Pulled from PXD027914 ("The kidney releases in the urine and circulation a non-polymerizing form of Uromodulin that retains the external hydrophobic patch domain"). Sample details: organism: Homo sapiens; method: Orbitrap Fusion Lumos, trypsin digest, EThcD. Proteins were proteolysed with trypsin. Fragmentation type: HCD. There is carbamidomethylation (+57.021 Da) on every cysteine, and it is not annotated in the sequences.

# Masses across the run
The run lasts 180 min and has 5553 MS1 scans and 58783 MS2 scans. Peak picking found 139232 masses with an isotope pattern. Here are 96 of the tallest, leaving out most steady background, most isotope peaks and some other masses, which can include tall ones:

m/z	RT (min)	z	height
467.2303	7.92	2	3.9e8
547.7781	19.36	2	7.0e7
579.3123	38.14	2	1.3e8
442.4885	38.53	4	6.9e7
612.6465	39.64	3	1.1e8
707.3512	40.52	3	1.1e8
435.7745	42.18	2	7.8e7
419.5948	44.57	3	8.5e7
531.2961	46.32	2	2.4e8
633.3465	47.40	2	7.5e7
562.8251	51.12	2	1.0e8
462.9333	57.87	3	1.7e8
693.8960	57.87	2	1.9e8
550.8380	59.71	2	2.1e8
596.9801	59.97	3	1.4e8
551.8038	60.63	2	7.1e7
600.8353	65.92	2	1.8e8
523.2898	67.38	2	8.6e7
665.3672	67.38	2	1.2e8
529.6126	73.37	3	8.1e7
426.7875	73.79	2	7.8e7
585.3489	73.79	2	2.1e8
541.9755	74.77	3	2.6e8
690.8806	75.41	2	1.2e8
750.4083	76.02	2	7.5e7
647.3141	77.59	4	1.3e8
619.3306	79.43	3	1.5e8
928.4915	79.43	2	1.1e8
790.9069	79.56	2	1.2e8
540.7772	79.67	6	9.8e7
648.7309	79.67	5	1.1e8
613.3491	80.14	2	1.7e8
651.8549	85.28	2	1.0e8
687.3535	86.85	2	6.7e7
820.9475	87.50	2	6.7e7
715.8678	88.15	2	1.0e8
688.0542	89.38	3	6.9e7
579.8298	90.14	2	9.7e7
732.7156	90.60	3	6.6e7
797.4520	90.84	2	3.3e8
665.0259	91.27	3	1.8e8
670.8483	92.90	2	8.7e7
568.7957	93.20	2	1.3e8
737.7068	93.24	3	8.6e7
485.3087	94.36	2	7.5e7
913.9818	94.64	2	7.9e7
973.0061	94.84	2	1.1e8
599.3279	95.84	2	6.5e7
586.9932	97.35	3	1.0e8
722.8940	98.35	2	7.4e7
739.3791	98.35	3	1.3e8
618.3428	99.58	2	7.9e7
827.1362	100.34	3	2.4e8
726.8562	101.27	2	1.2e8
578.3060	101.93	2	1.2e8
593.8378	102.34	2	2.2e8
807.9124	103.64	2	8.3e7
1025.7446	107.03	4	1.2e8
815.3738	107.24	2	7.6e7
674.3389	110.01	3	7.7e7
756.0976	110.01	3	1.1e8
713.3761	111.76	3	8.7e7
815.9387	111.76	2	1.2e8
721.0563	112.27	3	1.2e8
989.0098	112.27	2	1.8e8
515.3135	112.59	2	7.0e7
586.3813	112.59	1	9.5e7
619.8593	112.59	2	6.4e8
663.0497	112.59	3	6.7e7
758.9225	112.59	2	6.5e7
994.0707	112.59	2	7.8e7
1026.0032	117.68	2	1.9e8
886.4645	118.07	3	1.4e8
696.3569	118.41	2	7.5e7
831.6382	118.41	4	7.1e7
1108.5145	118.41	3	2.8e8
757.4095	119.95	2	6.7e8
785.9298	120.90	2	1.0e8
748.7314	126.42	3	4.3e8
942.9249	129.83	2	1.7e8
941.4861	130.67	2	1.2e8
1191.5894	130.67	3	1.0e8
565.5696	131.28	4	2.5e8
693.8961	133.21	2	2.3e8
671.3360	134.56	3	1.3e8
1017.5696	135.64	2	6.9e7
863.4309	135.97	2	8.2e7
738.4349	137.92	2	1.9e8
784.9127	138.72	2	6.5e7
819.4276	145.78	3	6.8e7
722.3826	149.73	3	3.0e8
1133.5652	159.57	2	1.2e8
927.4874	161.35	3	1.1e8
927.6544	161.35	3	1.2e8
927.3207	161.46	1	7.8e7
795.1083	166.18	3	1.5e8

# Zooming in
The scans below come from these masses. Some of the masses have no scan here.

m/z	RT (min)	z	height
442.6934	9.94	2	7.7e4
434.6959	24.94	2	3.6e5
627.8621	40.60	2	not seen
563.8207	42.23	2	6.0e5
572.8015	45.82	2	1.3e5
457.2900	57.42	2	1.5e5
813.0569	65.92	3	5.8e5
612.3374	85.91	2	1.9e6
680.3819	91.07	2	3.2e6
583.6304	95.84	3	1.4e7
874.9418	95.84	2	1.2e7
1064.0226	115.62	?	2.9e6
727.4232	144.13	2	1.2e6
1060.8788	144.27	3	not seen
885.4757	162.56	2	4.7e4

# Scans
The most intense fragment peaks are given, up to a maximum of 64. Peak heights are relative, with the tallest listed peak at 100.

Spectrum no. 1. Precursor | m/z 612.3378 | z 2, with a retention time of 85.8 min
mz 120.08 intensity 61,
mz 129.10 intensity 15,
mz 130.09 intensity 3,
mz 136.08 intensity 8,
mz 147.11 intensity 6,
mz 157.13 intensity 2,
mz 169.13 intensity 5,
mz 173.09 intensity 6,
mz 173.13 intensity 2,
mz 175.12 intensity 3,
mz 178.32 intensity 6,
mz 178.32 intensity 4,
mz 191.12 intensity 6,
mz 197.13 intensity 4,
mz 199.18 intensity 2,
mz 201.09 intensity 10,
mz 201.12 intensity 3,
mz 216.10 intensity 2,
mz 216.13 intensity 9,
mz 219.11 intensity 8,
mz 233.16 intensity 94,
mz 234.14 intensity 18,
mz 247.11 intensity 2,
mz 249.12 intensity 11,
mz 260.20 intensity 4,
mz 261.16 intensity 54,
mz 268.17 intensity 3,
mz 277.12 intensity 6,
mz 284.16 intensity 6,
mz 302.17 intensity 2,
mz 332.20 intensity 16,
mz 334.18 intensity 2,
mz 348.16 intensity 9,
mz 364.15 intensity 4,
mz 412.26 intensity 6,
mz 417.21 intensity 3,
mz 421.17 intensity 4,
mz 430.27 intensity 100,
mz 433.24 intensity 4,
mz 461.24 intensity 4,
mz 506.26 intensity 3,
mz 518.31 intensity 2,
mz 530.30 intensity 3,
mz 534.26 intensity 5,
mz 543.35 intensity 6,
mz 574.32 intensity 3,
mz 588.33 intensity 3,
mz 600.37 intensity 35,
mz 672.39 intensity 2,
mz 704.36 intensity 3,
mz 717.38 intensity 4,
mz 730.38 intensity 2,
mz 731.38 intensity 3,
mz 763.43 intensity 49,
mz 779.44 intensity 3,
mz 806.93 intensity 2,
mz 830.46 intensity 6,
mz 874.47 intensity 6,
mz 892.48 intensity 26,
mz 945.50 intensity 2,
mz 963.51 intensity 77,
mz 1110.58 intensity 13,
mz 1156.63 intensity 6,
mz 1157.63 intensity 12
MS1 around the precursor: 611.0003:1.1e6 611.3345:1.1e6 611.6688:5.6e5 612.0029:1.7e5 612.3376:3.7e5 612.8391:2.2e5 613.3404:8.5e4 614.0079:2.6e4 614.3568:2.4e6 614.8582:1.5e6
Suggested sequence: LFAEYGLPVSK
Estimated confidence: 0.99
What each peak is:
imm(F)	120.08
y1-H2O	129.10
y1-NH3	130.09
imm(Y)	136.08
y1	147.11
int. PV-CO	169.13
int. AE-CO	173.09
int. FA-CO	191.12
int. PV	197.13
int. AE	201.09
y2-H2O	216.13
int. FA	219.11
a2	233.16
y2	234.14
b2	261.16
int. GLP	268.17
int. PVS	284.16
b3	332.20
int. YGL	334.18
int. FAE	348.16
int. AEY	364.15
y4-H2O	412.26
int. AEYG	421.17
y4	430.27
a4	433.24
b4	461.24
y5	543.35
y6	600.37
y7	763.43
y8-H2O	874.47
y8	892.48
y9-H2O	945.50
y9	963.51
y10	1110.58

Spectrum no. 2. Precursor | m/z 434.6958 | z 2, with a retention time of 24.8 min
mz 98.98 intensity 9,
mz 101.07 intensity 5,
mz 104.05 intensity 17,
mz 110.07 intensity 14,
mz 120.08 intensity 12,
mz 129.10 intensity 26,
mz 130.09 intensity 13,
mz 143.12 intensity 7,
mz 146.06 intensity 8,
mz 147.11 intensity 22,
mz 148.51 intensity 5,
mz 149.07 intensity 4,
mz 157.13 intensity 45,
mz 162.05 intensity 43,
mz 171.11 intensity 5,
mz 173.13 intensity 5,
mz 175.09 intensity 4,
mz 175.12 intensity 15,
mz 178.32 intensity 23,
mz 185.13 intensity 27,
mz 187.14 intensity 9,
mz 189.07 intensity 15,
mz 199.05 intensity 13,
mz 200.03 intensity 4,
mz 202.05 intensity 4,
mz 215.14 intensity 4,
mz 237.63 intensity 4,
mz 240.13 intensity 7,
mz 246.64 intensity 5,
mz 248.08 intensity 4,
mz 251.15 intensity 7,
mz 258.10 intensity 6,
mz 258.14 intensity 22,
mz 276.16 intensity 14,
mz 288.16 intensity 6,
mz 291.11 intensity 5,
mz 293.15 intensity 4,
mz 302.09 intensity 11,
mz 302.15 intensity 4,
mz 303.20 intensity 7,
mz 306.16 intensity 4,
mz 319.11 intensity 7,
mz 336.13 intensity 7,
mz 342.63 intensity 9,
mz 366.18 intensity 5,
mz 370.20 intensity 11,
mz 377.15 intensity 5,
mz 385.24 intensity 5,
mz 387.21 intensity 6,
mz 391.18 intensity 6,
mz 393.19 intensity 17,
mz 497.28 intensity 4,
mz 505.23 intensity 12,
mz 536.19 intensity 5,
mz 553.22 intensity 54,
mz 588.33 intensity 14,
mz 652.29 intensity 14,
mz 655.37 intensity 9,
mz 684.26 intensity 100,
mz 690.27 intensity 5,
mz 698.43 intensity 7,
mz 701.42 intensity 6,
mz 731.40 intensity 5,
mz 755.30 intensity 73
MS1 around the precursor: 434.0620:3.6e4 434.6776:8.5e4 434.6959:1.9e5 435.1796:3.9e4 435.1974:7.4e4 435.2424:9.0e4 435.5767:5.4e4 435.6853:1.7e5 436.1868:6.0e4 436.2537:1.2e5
Suggested sequence: LAMCSMR
Estimated confidence: 0.99
What each peak is:
imm(M)	104.05
a2	157.13
y1	175.12
b2	185.13
y2	306.16
y5++	342.63
y3	393.19
y4-NH3	536.19
y4	553.22
y5	684.26
y6	755.30

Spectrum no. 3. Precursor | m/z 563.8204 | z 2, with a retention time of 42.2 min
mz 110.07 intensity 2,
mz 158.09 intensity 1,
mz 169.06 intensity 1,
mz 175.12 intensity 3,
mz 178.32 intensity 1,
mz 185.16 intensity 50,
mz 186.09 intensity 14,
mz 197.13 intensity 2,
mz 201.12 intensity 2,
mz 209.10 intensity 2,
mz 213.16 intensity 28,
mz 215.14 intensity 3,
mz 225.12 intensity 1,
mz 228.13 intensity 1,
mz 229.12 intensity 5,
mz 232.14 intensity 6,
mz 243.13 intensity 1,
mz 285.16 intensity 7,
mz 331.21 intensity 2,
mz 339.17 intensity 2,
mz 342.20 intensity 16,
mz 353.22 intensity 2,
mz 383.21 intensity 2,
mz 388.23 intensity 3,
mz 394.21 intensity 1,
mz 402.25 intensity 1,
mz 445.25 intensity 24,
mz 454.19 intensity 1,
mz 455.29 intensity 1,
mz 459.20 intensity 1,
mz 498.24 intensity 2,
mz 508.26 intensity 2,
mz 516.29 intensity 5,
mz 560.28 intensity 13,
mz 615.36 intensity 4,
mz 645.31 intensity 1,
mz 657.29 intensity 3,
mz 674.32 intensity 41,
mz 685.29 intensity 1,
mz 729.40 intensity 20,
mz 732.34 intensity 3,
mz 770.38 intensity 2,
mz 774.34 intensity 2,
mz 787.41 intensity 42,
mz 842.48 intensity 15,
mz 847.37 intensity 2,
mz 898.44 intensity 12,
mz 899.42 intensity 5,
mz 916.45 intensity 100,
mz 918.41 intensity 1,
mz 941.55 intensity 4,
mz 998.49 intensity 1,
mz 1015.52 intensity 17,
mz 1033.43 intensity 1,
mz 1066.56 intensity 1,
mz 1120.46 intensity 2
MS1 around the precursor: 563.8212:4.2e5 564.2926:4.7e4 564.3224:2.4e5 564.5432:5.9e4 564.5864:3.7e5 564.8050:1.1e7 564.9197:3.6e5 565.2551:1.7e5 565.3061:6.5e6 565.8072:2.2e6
Suggested sequence: ANVINVNVQR
Estimated confidence: 0.99
What each peak is:
a2	158.09
b2-NH3	169.06
y1	175.12
b2	186.09
b3	285.16
y3	402.25
y4	516.29
y5	615.36
y6	729.40
y7	842.48
y8	941.55

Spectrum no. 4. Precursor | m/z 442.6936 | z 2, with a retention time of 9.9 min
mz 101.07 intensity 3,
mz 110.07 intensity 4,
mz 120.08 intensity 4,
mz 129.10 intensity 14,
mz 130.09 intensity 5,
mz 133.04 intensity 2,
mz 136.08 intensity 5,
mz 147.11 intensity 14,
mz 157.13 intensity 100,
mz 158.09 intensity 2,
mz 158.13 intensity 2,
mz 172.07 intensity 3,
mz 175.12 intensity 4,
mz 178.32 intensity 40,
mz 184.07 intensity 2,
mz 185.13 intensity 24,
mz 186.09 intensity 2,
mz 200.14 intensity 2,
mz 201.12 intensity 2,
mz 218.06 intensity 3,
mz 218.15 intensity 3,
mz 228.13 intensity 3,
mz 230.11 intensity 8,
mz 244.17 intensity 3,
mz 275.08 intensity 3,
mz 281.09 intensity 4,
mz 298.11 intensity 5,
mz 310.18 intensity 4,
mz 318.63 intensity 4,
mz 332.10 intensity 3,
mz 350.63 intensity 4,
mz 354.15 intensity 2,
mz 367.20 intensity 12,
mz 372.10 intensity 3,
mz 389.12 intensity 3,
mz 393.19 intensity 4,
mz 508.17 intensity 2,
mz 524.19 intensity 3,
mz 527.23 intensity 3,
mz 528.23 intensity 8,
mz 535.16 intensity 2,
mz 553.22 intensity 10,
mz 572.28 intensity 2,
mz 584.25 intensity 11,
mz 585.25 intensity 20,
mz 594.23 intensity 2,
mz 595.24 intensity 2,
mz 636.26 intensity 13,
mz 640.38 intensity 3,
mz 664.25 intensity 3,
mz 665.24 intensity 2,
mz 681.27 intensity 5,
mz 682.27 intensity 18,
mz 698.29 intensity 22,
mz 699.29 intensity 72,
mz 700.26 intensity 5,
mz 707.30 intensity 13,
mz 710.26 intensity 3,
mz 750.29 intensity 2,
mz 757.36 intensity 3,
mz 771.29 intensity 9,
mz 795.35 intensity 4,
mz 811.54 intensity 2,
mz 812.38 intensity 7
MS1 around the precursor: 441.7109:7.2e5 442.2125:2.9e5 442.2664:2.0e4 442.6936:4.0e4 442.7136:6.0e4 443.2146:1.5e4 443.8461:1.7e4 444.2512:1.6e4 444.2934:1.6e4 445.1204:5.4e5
Relative to scan 2, this peptide measures about 16.00 Da heavier. Shared peaks include scan 2's b2, y1, y3 and y4. Moved by the same mass, divided by the ion's charge: scan 2's y5 to 700.26, y5++ to 350.63, y6 to 771.29.
Suggested sequence: LAM[+15.9949]CSMR
Estimated confidence: 0.99
What each peak is:
imm(C(cam))	133.04
a2	157.13
y1-NH3	158.09
y1	175.12
b2	185.13
y5-CH4SO++	318.63
y5++	350.63
y3	393.19
y4	553.22
y5-CH4SO	636.26
a6	682.27
y5	700.26
y6-CH4SO	707.30
b6	710.26
y6	771.29
Apparently also in the isolation window: ALNGCGYK (2+), giving y1 147.11, y2 310.18, y3 367.20, y4 527.23, y5 584.25, y6 698.29

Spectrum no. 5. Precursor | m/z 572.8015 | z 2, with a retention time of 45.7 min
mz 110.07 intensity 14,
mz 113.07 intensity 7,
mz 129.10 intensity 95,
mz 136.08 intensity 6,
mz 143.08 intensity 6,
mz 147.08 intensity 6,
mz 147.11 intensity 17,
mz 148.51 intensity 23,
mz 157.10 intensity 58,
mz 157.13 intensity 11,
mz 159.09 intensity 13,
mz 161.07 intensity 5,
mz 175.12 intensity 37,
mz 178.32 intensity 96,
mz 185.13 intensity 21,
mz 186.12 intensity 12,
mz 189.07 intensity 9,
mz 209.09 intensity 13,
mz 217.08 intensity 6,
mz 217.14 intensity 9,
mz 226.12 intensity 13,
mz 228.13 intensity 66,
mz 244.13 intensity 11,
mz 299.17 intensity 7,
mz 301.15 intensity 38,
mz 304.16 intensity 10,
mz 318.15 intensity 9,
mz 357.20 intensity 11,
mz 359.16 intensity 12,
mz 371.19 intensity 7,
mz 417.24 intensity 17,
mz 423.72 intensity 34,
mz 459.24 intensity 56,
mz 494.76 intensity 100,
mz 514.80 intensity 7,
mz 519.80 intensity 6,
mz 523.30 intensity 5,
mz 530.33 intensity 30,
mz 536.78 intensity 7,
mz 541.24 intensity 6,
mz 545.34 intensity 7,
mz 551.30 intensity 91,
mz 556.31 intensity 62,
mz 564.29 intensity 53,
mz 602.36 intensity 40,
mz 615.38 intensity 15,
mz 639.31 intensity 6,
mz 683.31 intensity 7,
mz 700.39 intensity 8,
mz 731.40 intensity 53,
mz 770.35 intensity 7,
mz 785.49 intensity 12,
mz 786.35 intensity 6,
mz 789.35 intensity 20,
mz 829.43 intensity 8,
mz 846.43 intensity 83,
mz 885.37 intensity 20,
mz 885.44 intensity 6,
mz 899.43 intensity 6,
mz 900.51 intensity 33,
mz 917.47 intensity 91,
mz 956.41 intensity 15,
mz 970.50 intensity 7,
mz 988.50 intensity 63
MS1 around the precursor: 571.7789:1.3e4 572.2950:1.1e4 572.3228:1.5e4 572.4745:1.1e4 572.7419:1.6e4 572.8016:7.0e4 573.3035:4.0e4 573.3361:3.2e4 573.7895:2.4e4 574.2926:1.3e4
Suggested sequence: [+43.0058]-LAADEGKLER
Estimated confidence: 0.90
What each peak is:
a1	129.10
int. AA	143.08
b1	157.10
y1	175.12
int. GK	186.12
b2	228.13
b3	299.17
y2	304.16
y6-H2O++	357.20
y3	417.24
y7++	423.72
y8++	459.24
y9++	494.76
y4	545.34
p-NH3++	564.29
y5	602.36
y6	731.40
y7	846.43
y8	917.47
y9	988.50

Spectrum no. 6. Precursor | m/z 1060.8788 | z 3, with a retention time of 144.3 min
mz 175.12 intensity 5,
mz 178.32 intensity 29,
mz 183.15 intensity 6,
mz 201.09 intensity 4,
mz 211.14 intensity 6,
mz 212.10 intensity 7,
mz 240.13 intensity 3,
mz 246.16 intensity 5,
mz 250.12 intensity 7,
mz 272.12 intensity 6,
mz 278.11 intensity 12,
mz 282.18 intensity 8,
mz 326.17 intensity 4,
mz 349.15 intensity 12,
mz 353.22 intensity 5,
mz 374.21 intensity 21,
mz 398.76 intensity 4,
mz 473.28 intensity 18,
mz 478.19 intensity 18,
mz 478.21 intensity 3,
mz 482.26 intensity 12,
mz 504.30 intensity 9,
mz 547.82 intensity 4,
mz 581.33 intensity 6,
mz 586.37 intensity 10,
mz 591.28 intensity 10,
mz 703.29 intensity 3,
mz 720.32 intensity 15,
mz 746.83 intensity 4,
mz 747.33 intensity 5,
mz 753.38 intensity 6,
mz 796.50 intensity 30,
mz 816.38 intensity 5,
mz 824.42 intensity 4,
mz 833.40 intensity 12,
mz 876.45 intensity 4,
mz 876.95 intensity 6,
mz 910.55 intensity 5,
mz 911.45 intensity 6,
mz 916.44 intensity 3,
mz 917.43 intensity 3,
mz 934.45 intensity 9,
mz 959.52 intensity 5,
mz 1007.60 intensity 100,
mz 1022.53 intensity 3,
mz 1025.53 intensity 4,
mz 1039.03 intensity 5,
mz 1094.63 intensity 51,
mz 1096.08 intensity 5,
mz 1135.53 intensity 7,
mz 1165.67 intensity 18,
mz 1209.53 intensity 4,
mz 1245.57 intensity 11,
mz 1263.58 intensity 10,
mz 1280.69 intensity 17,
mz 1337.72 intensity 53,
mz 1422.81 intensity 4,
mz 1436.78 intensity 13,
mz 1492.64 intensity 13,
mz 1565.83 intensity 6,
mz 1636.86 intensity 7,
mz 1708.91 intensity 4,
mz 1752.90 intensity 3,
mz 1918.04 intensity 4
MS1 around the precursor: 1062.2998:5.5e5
Suggested sequence: NYAEIELTNSQPLAAEVGDASPNPLLVQAR
Estimated confidence: 0.99
What each peak is:
y1	175.12
int. PL-CO	183.15
int. AE	201.09
int. PL	211.14
int. PN	212.10
y2	246.16
a2	250.12
int. AAE	272.12
b2	278.11
int. PLA	282.18
b3	349.15
int. PLAA	353.22
y3	374.21
y7++	398.76
y4	473.28
b4	478.19
int. PLAAE	482.26
y9++	504.30
y10++	547.82
int. PLAAEV	581.33
y5	586.37
b5	591.28
b6-NH3	703.29
b6	720.32
y7	796.50
b7-NH3	816.38
b7	833.40
y8	910.55
b8-H2O	916.44
b8-NH3	917.43
b8	934.45
y19++	959.52
y9	1007.60
y10	1094.63
b10	1135.53
y11	1165.67
b11-H2O	1245.57
b11	1263.58
y12	1280.69
y13	1337.72
y14	1436.78
y15	1565.83
y16	1636.86
y19	1918.04

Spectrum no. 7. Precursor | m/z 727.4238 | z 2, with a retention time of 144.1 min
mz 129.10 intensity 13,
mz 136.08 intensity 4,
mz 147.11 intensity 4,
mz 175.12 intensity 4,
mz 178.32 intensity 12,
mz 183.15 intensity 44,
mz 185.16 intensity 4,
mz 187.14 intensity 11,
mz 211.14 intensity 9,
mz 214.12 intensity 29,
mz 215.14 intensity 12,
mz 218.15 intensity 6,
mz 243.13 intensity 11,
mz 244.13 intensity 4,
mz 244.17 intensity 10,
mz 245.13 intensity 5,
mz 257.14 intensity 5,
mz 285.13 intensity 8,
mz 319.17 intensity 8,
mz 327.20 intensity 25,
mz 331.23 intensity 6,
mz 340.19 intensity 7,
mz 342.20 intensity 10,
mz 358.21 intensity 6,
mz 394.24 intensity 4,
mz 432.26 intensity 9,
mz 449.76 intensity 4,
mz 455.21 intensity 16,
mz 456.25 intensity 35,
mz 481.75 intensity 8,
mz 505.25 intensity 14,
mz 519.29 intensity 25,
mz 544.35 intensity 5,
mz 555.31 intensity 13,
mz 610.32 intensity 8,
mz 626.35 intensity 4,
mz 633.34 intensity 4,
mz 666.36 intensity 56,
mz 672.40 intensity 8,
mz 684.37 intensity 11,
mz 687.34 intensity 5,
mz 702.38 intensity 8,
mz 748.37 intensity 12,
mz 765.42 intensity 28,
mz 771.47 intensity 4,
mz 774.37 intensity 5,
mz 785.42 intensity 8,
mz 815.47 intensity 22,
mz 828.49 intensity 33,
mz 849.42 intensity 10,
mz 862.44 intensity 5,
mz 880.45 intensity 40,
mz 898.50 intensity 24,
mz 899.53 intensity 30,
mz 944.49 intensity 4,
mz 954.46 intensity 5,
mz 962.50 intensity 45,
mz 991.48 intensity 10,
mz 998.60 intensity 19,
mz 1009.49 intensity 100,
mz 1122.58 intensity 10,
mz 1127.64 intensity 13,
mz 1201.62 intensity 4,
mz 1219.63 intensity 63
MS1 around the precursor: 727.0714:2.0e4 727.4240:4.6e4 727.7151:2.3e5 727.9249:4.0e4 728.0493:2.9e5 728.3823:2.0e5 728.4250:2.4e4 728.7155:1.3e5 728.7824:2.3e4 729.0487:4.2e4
Suggested sequence: [+43.0058]-AVLEVAGVQNVLAK
Estimated confidence: 0.85
Other candidates: other 0.15
What each peak is:
y1-H2O	129.10
y1	147.11
b2	214.12
y2	218.15
b3	327.20
y3	331.23
int. VLE	342.20
b4	456.25
y5	544.35
b5	555.31
b6	626.35
y6	672.40
y7	771.47
y8	828.49
y9	899.53
y10	998.60
y11	1127.64

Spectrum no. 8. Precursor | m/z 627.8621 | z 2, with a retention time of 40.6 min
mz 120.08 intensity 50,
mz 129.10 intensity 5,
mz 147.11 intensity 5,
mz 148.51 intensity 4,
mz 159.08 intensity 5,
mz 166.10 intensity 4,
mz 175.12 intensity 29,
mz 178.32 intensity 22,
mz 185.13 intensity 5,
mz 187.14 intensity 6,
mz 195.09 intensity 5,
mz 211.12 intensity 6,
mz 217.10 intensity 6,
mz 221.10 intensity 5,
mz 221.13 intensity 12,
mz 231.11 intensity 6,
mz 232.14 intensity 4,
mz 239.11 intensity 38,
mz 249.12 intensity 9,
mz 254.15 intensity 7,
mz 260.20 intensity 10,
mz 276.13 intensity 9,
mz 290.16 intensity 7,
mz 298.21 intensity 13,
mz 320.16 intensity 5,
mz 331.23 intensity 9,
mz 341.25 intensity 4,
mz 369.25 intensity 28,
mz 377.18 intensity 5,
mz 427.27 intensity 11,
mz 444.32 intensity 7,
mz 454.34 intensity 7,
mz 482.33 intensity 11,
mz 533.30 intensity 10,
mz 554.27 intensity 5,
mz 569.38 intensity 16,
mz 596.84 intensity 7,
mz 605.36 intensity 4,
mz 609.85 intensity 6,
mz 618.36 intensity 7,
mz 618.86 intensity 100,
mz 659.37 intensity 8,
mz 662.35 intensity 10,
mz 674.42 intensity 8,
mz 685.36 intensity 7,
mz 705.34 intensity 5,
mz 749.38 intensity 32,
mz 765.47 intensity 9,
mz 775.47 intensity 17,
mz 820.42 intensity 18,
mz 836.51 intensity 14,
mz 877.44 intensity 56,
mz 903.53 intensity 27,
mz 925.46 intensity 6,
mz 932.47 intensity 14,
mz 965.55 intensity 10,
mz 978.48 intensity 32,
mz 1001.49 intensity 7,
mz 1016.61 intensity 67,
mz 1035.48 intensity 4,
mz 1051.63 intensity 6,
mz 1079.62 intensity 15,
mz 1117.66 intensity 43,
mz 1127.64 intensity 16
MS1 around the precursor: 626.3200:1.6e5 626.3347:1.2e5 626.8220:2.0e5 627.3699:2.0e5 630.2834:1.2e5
Suggested sequence: HTLQTTVLSVR
Estimated confidence: 0.99
What each peak is:
y1	175.12
a2	211.12
b2-H2O	221.10
b2	239.11
p-H2O++	618.86
y6	674.42
y7	775.47
y8	903.53
y9	1016.61
y10	1117.66

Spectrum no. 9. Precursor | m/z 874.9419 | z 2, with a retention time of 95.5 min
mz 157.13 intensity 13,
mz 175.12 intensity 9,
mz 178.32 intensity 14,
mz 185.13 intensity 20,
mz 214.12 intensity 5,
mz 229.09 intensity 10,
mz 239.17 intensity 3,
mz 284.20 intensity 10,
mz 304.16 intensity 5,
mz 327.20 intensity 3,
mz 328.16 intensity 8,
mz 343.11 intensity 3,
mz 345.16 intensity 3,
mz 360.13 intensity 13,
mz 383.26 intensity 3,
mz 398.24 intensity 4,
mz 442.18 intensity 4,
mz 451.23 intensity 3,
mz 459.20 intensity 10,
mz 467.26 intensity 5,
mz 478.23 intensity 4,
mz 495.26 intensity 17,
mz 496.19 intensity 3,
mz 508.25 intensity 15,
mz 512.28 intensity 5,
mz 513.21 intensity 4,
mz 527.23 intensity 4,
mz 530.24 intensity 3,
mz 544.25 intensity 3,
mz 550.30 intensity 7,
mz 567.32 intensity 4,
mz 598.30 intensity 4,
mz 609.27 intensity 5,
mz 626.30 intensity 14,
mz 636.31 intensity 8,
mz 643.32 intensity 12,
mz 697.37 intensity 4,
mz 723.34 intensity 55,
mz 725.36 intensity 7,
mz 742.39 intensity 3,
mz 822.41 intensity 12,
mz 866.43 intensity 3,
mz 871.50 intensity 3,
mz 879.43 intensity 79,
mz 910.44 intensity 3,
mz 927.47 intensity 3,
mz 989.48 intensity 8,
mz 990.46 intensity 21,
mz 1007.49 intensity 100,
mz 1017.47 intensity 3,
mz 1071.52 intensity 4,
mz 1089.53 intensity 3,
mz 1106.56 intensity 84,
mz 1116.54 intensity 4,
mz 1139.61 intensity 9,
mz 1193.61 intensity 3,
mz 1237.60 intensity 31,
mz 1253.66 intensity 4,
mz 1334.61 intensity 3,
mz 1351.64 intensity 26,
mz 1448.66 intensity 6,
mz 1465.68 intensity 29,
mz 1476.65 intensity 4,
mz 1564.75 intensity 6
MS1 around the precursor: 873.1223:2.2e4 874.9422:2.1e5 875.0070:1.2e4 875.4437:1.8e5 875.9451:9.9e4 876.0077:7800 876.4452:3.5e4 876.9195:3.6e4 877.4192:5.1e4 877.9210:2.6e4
Suggested sequence: ALVNNMVQGVSQGFER
Estimated confidence: 0.99
What each peak is:
a2	157.13
y1	175.12
b2	185.13
int. VN	214.12
int. NN	229.09
b3	284.20
y2	304.16
int. LVN	327.20
int. VNN	328.16
int. NMV	345.16
int. NNM	360.13
b4	398.24
y3	451.23
int. VNNM	459.20
b5-NH3	495.26
y4	508.25
b5	512.28
b6-NH3	626.30
y5	636.31
b6	643.32
y6	723.34
b7-NH3	725.36
b7	742.39
y7	822.41
p-NH3++	866.43
y8	879.43
b9-NH3	910.44
b9	927.47
y9-H2O	989.48
y9-NH3	990.46
y9	1007.49
y10-NH3	1089.53
y10	1106.56
y11	1237.60
y12-NH3	1334.61
y12	1351.64
y13-NH3	1448.66
y13	1465.68
y14	1564.75

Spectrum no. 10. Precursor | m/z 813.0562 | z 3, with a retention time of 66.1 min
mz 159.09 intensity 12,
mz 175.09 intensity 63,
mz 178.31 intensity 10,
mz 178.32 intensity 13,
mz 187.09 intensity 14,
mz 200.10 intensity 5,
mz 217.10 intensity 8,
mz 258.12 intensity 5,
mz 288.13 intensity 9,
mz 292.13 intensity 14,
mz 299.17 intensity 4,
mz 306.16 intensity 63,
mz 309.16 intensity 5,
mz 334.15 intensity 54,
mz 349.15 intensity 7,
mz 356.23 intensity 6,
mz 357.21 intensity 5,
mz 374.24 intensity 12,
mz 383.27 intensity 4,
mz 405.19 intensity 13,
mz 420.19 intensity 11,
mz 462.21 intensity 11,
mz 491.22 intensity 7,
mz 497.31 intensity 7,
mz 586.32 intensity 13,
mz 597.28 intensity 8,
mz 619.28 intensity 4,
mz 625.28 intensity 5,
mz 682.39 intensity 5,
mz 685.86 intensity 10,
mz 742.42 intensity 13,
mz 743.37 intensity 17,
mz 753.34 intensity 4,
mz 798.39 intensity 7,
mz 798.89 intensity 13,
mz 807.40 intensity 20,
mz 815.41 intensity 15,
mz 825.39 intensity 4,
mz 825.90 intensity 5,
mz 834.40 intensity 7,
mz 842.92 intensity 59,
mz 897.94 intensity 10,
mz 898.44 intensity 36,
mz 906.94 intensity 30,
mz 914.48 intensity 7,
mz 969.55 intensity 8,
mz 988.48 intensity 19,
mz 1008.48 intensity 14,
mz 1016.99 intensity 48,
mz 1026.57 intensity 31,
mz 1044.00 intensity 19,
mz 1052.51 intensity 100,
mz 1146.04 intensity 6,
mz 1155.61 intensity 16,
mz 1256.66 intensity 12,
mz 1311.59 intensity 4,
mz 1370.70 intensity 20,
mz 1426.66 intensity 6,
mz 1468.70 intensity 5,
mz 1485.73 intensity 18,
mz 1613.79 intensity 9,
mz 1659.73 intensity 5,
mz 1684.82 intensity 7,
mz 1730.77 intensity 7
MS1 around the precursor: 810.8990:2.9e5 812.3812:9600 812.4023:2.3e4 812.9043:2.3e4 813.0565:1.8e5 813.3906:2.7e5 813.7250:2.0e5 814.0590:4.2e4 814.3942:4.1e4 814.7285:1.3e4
Suggested sequence: FWAGYQAQDNTEGGAVRPDQVK
Estimated confidence: 0.99
What each peak is:
imm(W)	159.09
int. QA	200.10
int. WA	258.12
int. YQ	292.13
a2	306.16
b2	334.15
int. GYQ	349.15
y3-H2O	356.23
y3-NH3	357.21
y3	374.24
b3	405.19
int. AGYQ	420.19
b4	462.21
int. YQAQ	491.22
y5	586.32
a5	597.28
b5	625.28
y13++	685.86
y6	742.42
y14++	743.37
b6	753.34
y15-H2O++	798.39
y15-NH3++	798.89
y15++	807.40
y16-NH3++	834.40
y16++	842.92
y17-H2O++	897.94
y17-NH3++	898.44
y17++	906.94
y9	969.55
y18++	988.48
y19-NH3++	1008.48
y19++	1016.99
y10	1026.57
y20-NH3++	1044.00
y20++	1052.51
y11	1155.61
y12	1256.66
y13	1370.70
y14-NH3	1468.70
y14	1485.73
y15	1613.79
y16	1684.82

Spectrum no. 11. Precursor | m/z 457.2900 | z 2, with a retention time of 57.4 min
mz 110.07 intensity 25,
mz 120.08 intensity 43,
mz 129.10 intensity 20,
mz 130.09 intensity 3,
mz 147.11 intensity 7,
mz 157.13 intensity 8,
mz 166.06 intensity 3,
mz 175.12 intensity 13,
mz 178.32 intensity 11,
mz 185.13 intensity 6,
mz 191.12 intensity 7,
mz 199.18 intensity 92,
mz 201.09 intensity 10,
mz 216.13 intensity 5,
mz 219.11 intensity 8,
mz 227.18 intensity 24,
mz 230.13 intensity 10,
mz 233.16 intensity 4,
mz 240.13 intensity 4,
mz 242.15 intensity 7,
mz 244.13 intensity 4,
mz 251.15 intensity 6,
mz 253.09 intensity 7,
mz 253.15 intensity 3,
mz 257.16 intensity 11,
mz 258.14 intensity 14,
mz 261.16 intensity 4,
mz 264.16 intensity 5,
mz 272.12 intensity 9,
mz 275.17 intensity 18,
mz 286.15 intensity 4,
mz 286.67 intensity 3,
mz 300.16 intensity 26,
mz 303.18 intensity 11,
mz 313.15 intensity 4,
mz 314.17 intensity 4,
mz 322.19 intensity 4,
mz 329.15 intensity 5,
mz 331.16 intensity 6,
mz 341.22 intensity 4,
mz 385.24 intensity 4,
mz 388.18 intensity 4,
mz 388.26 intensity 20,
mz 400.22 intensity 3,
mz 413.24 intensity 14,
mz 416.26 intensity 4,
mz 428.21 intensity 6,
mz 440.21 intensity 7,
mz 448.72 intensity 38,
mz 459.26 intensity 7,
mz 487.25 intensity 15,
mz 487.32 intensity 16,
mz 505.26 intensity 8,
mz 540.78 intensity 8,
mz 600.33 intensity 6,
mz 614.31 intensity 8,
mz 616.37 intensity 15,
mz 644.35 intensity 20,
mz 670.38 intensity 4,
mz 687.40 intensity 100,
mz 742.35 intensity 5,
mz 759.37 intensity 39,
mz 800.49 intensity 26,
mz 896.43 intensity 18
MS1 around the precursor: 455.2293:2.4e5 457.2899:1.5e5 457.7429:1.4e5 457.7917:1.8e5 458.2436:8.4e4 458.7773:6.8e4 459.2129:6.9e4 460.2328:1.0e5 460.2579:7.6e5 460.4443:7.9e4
Suggested sequence: LLAEVLQK
Estimated confidence: 0.99
What each peak is:
y1-H2O	129.10
y1-NH3	130.09
y1	147.11
a2	199.18
b2	227.18
y2-H2O	257.16
y2-NH3	258.14
y2	275.17
int. AEV	300.16
int. LAE	314.17
int. VLQ	341.22
y3	388.26
int. LAEV	413.24
y4	487.32
y5	616.37
y6-NH3	670.38
y6	687.40
y7	800.49

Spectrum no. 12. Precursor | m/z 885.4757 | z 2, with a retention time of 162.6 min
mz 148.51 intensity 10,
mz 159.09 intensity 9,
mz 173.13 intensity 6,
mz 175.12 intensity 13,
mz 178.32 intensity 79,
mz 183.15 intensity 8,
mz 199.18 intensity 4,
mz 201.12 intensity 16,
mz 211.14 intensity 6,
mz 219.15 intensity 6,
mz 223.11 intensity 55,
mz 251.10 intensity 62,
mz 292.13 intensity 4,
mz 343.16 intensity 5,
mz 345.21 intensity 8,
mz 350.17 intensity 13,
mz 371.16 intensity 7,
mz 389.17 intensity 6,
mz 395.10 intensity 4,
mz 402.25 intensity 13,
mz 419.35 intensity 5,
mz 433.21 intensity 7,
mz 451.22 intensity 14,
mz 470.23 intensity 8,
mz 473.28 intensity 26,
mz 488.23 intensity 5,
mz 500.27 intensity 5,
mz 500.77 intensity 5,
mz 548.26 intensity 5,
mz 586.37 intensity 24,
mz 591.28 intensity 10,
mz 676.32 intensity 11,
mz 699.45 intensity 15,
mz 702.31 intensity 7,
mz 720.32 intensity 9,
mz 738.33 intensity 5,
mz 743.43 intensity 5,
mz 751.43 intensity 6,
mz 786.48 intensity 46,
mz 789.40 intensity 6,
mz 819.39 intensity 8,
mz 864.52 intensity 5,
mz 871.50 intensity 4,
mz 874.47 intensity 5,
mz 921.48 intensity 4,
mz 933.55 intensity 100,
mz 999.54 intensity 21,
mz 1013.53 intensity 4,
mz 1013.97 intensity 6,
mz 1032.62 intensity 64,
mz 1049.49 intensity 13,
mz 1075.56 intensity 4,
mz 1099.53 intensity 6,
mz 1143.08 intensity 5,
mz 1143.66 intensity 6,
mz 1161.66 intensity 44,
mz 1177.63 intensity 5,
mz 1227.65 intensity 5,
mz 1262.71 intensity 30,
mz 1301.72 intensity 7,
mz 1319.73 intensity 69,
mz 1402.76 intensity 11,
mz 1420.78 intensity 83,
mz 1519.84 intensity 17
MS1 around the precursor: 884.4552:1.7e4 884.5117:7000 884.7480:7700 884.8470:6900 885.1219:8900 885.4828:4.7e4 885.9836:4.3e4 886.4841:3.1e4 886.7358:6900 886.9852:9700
Suggested sequence: SYVTGTEVFSLLANLR
Estimated confidence: 0.95
What each peak is:
int. VT-CO	173.13
y1	175.12
int. VT	201.12
a2	223.11
b2	251.10
b3	350.17
int. TGTE	389.17
y3	402.25
b4-H2O	433.21
b4	451.22
y4	473.28
y5	586.37
b6-H2O	591.28
y6	699.45
b7-H2O	720.32
b7	738.33
y7	786.48
b8-H2O	819.39
y8	933.55
y9	1032.62
y10-H2O	1143.66
y10	1161.66
y11	1262.71
y12-H2O	1301.72
y12	1319.73
y13-H2O	1402.76
y13	1420.78
y14	1519.84

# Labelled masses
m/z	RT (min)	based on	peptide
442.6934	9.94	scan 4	LAM[+15.9949]CSMR
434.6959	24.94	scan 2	LAMCSMR
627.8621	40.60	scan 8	HTLQTTVLSVR
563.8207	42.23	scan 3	ANVINVNVQR
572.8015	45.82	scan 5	[+43.0058]-LAADEGKLER
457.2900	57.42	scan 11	LLAEVLQK
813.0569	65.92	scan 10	FWAGYQAQDNTEGGAVRPDQVK
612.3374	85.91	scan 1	LFAEYGLPVSK
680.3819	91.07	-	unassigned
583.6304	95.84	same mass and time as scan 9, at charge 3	ALVNNMVQGVSQGFER
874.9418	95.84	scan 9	ALVNNMVQGVSQGFER
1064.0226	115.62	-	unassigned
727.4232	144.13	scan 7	[+43.0058]-AVLEVAGVQNVLAK
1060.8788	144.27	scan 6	NYAEIELTNSQPLAAEVGDASPNPLLVQAR
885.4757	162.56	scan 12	SYVTGTEVFSLLANLR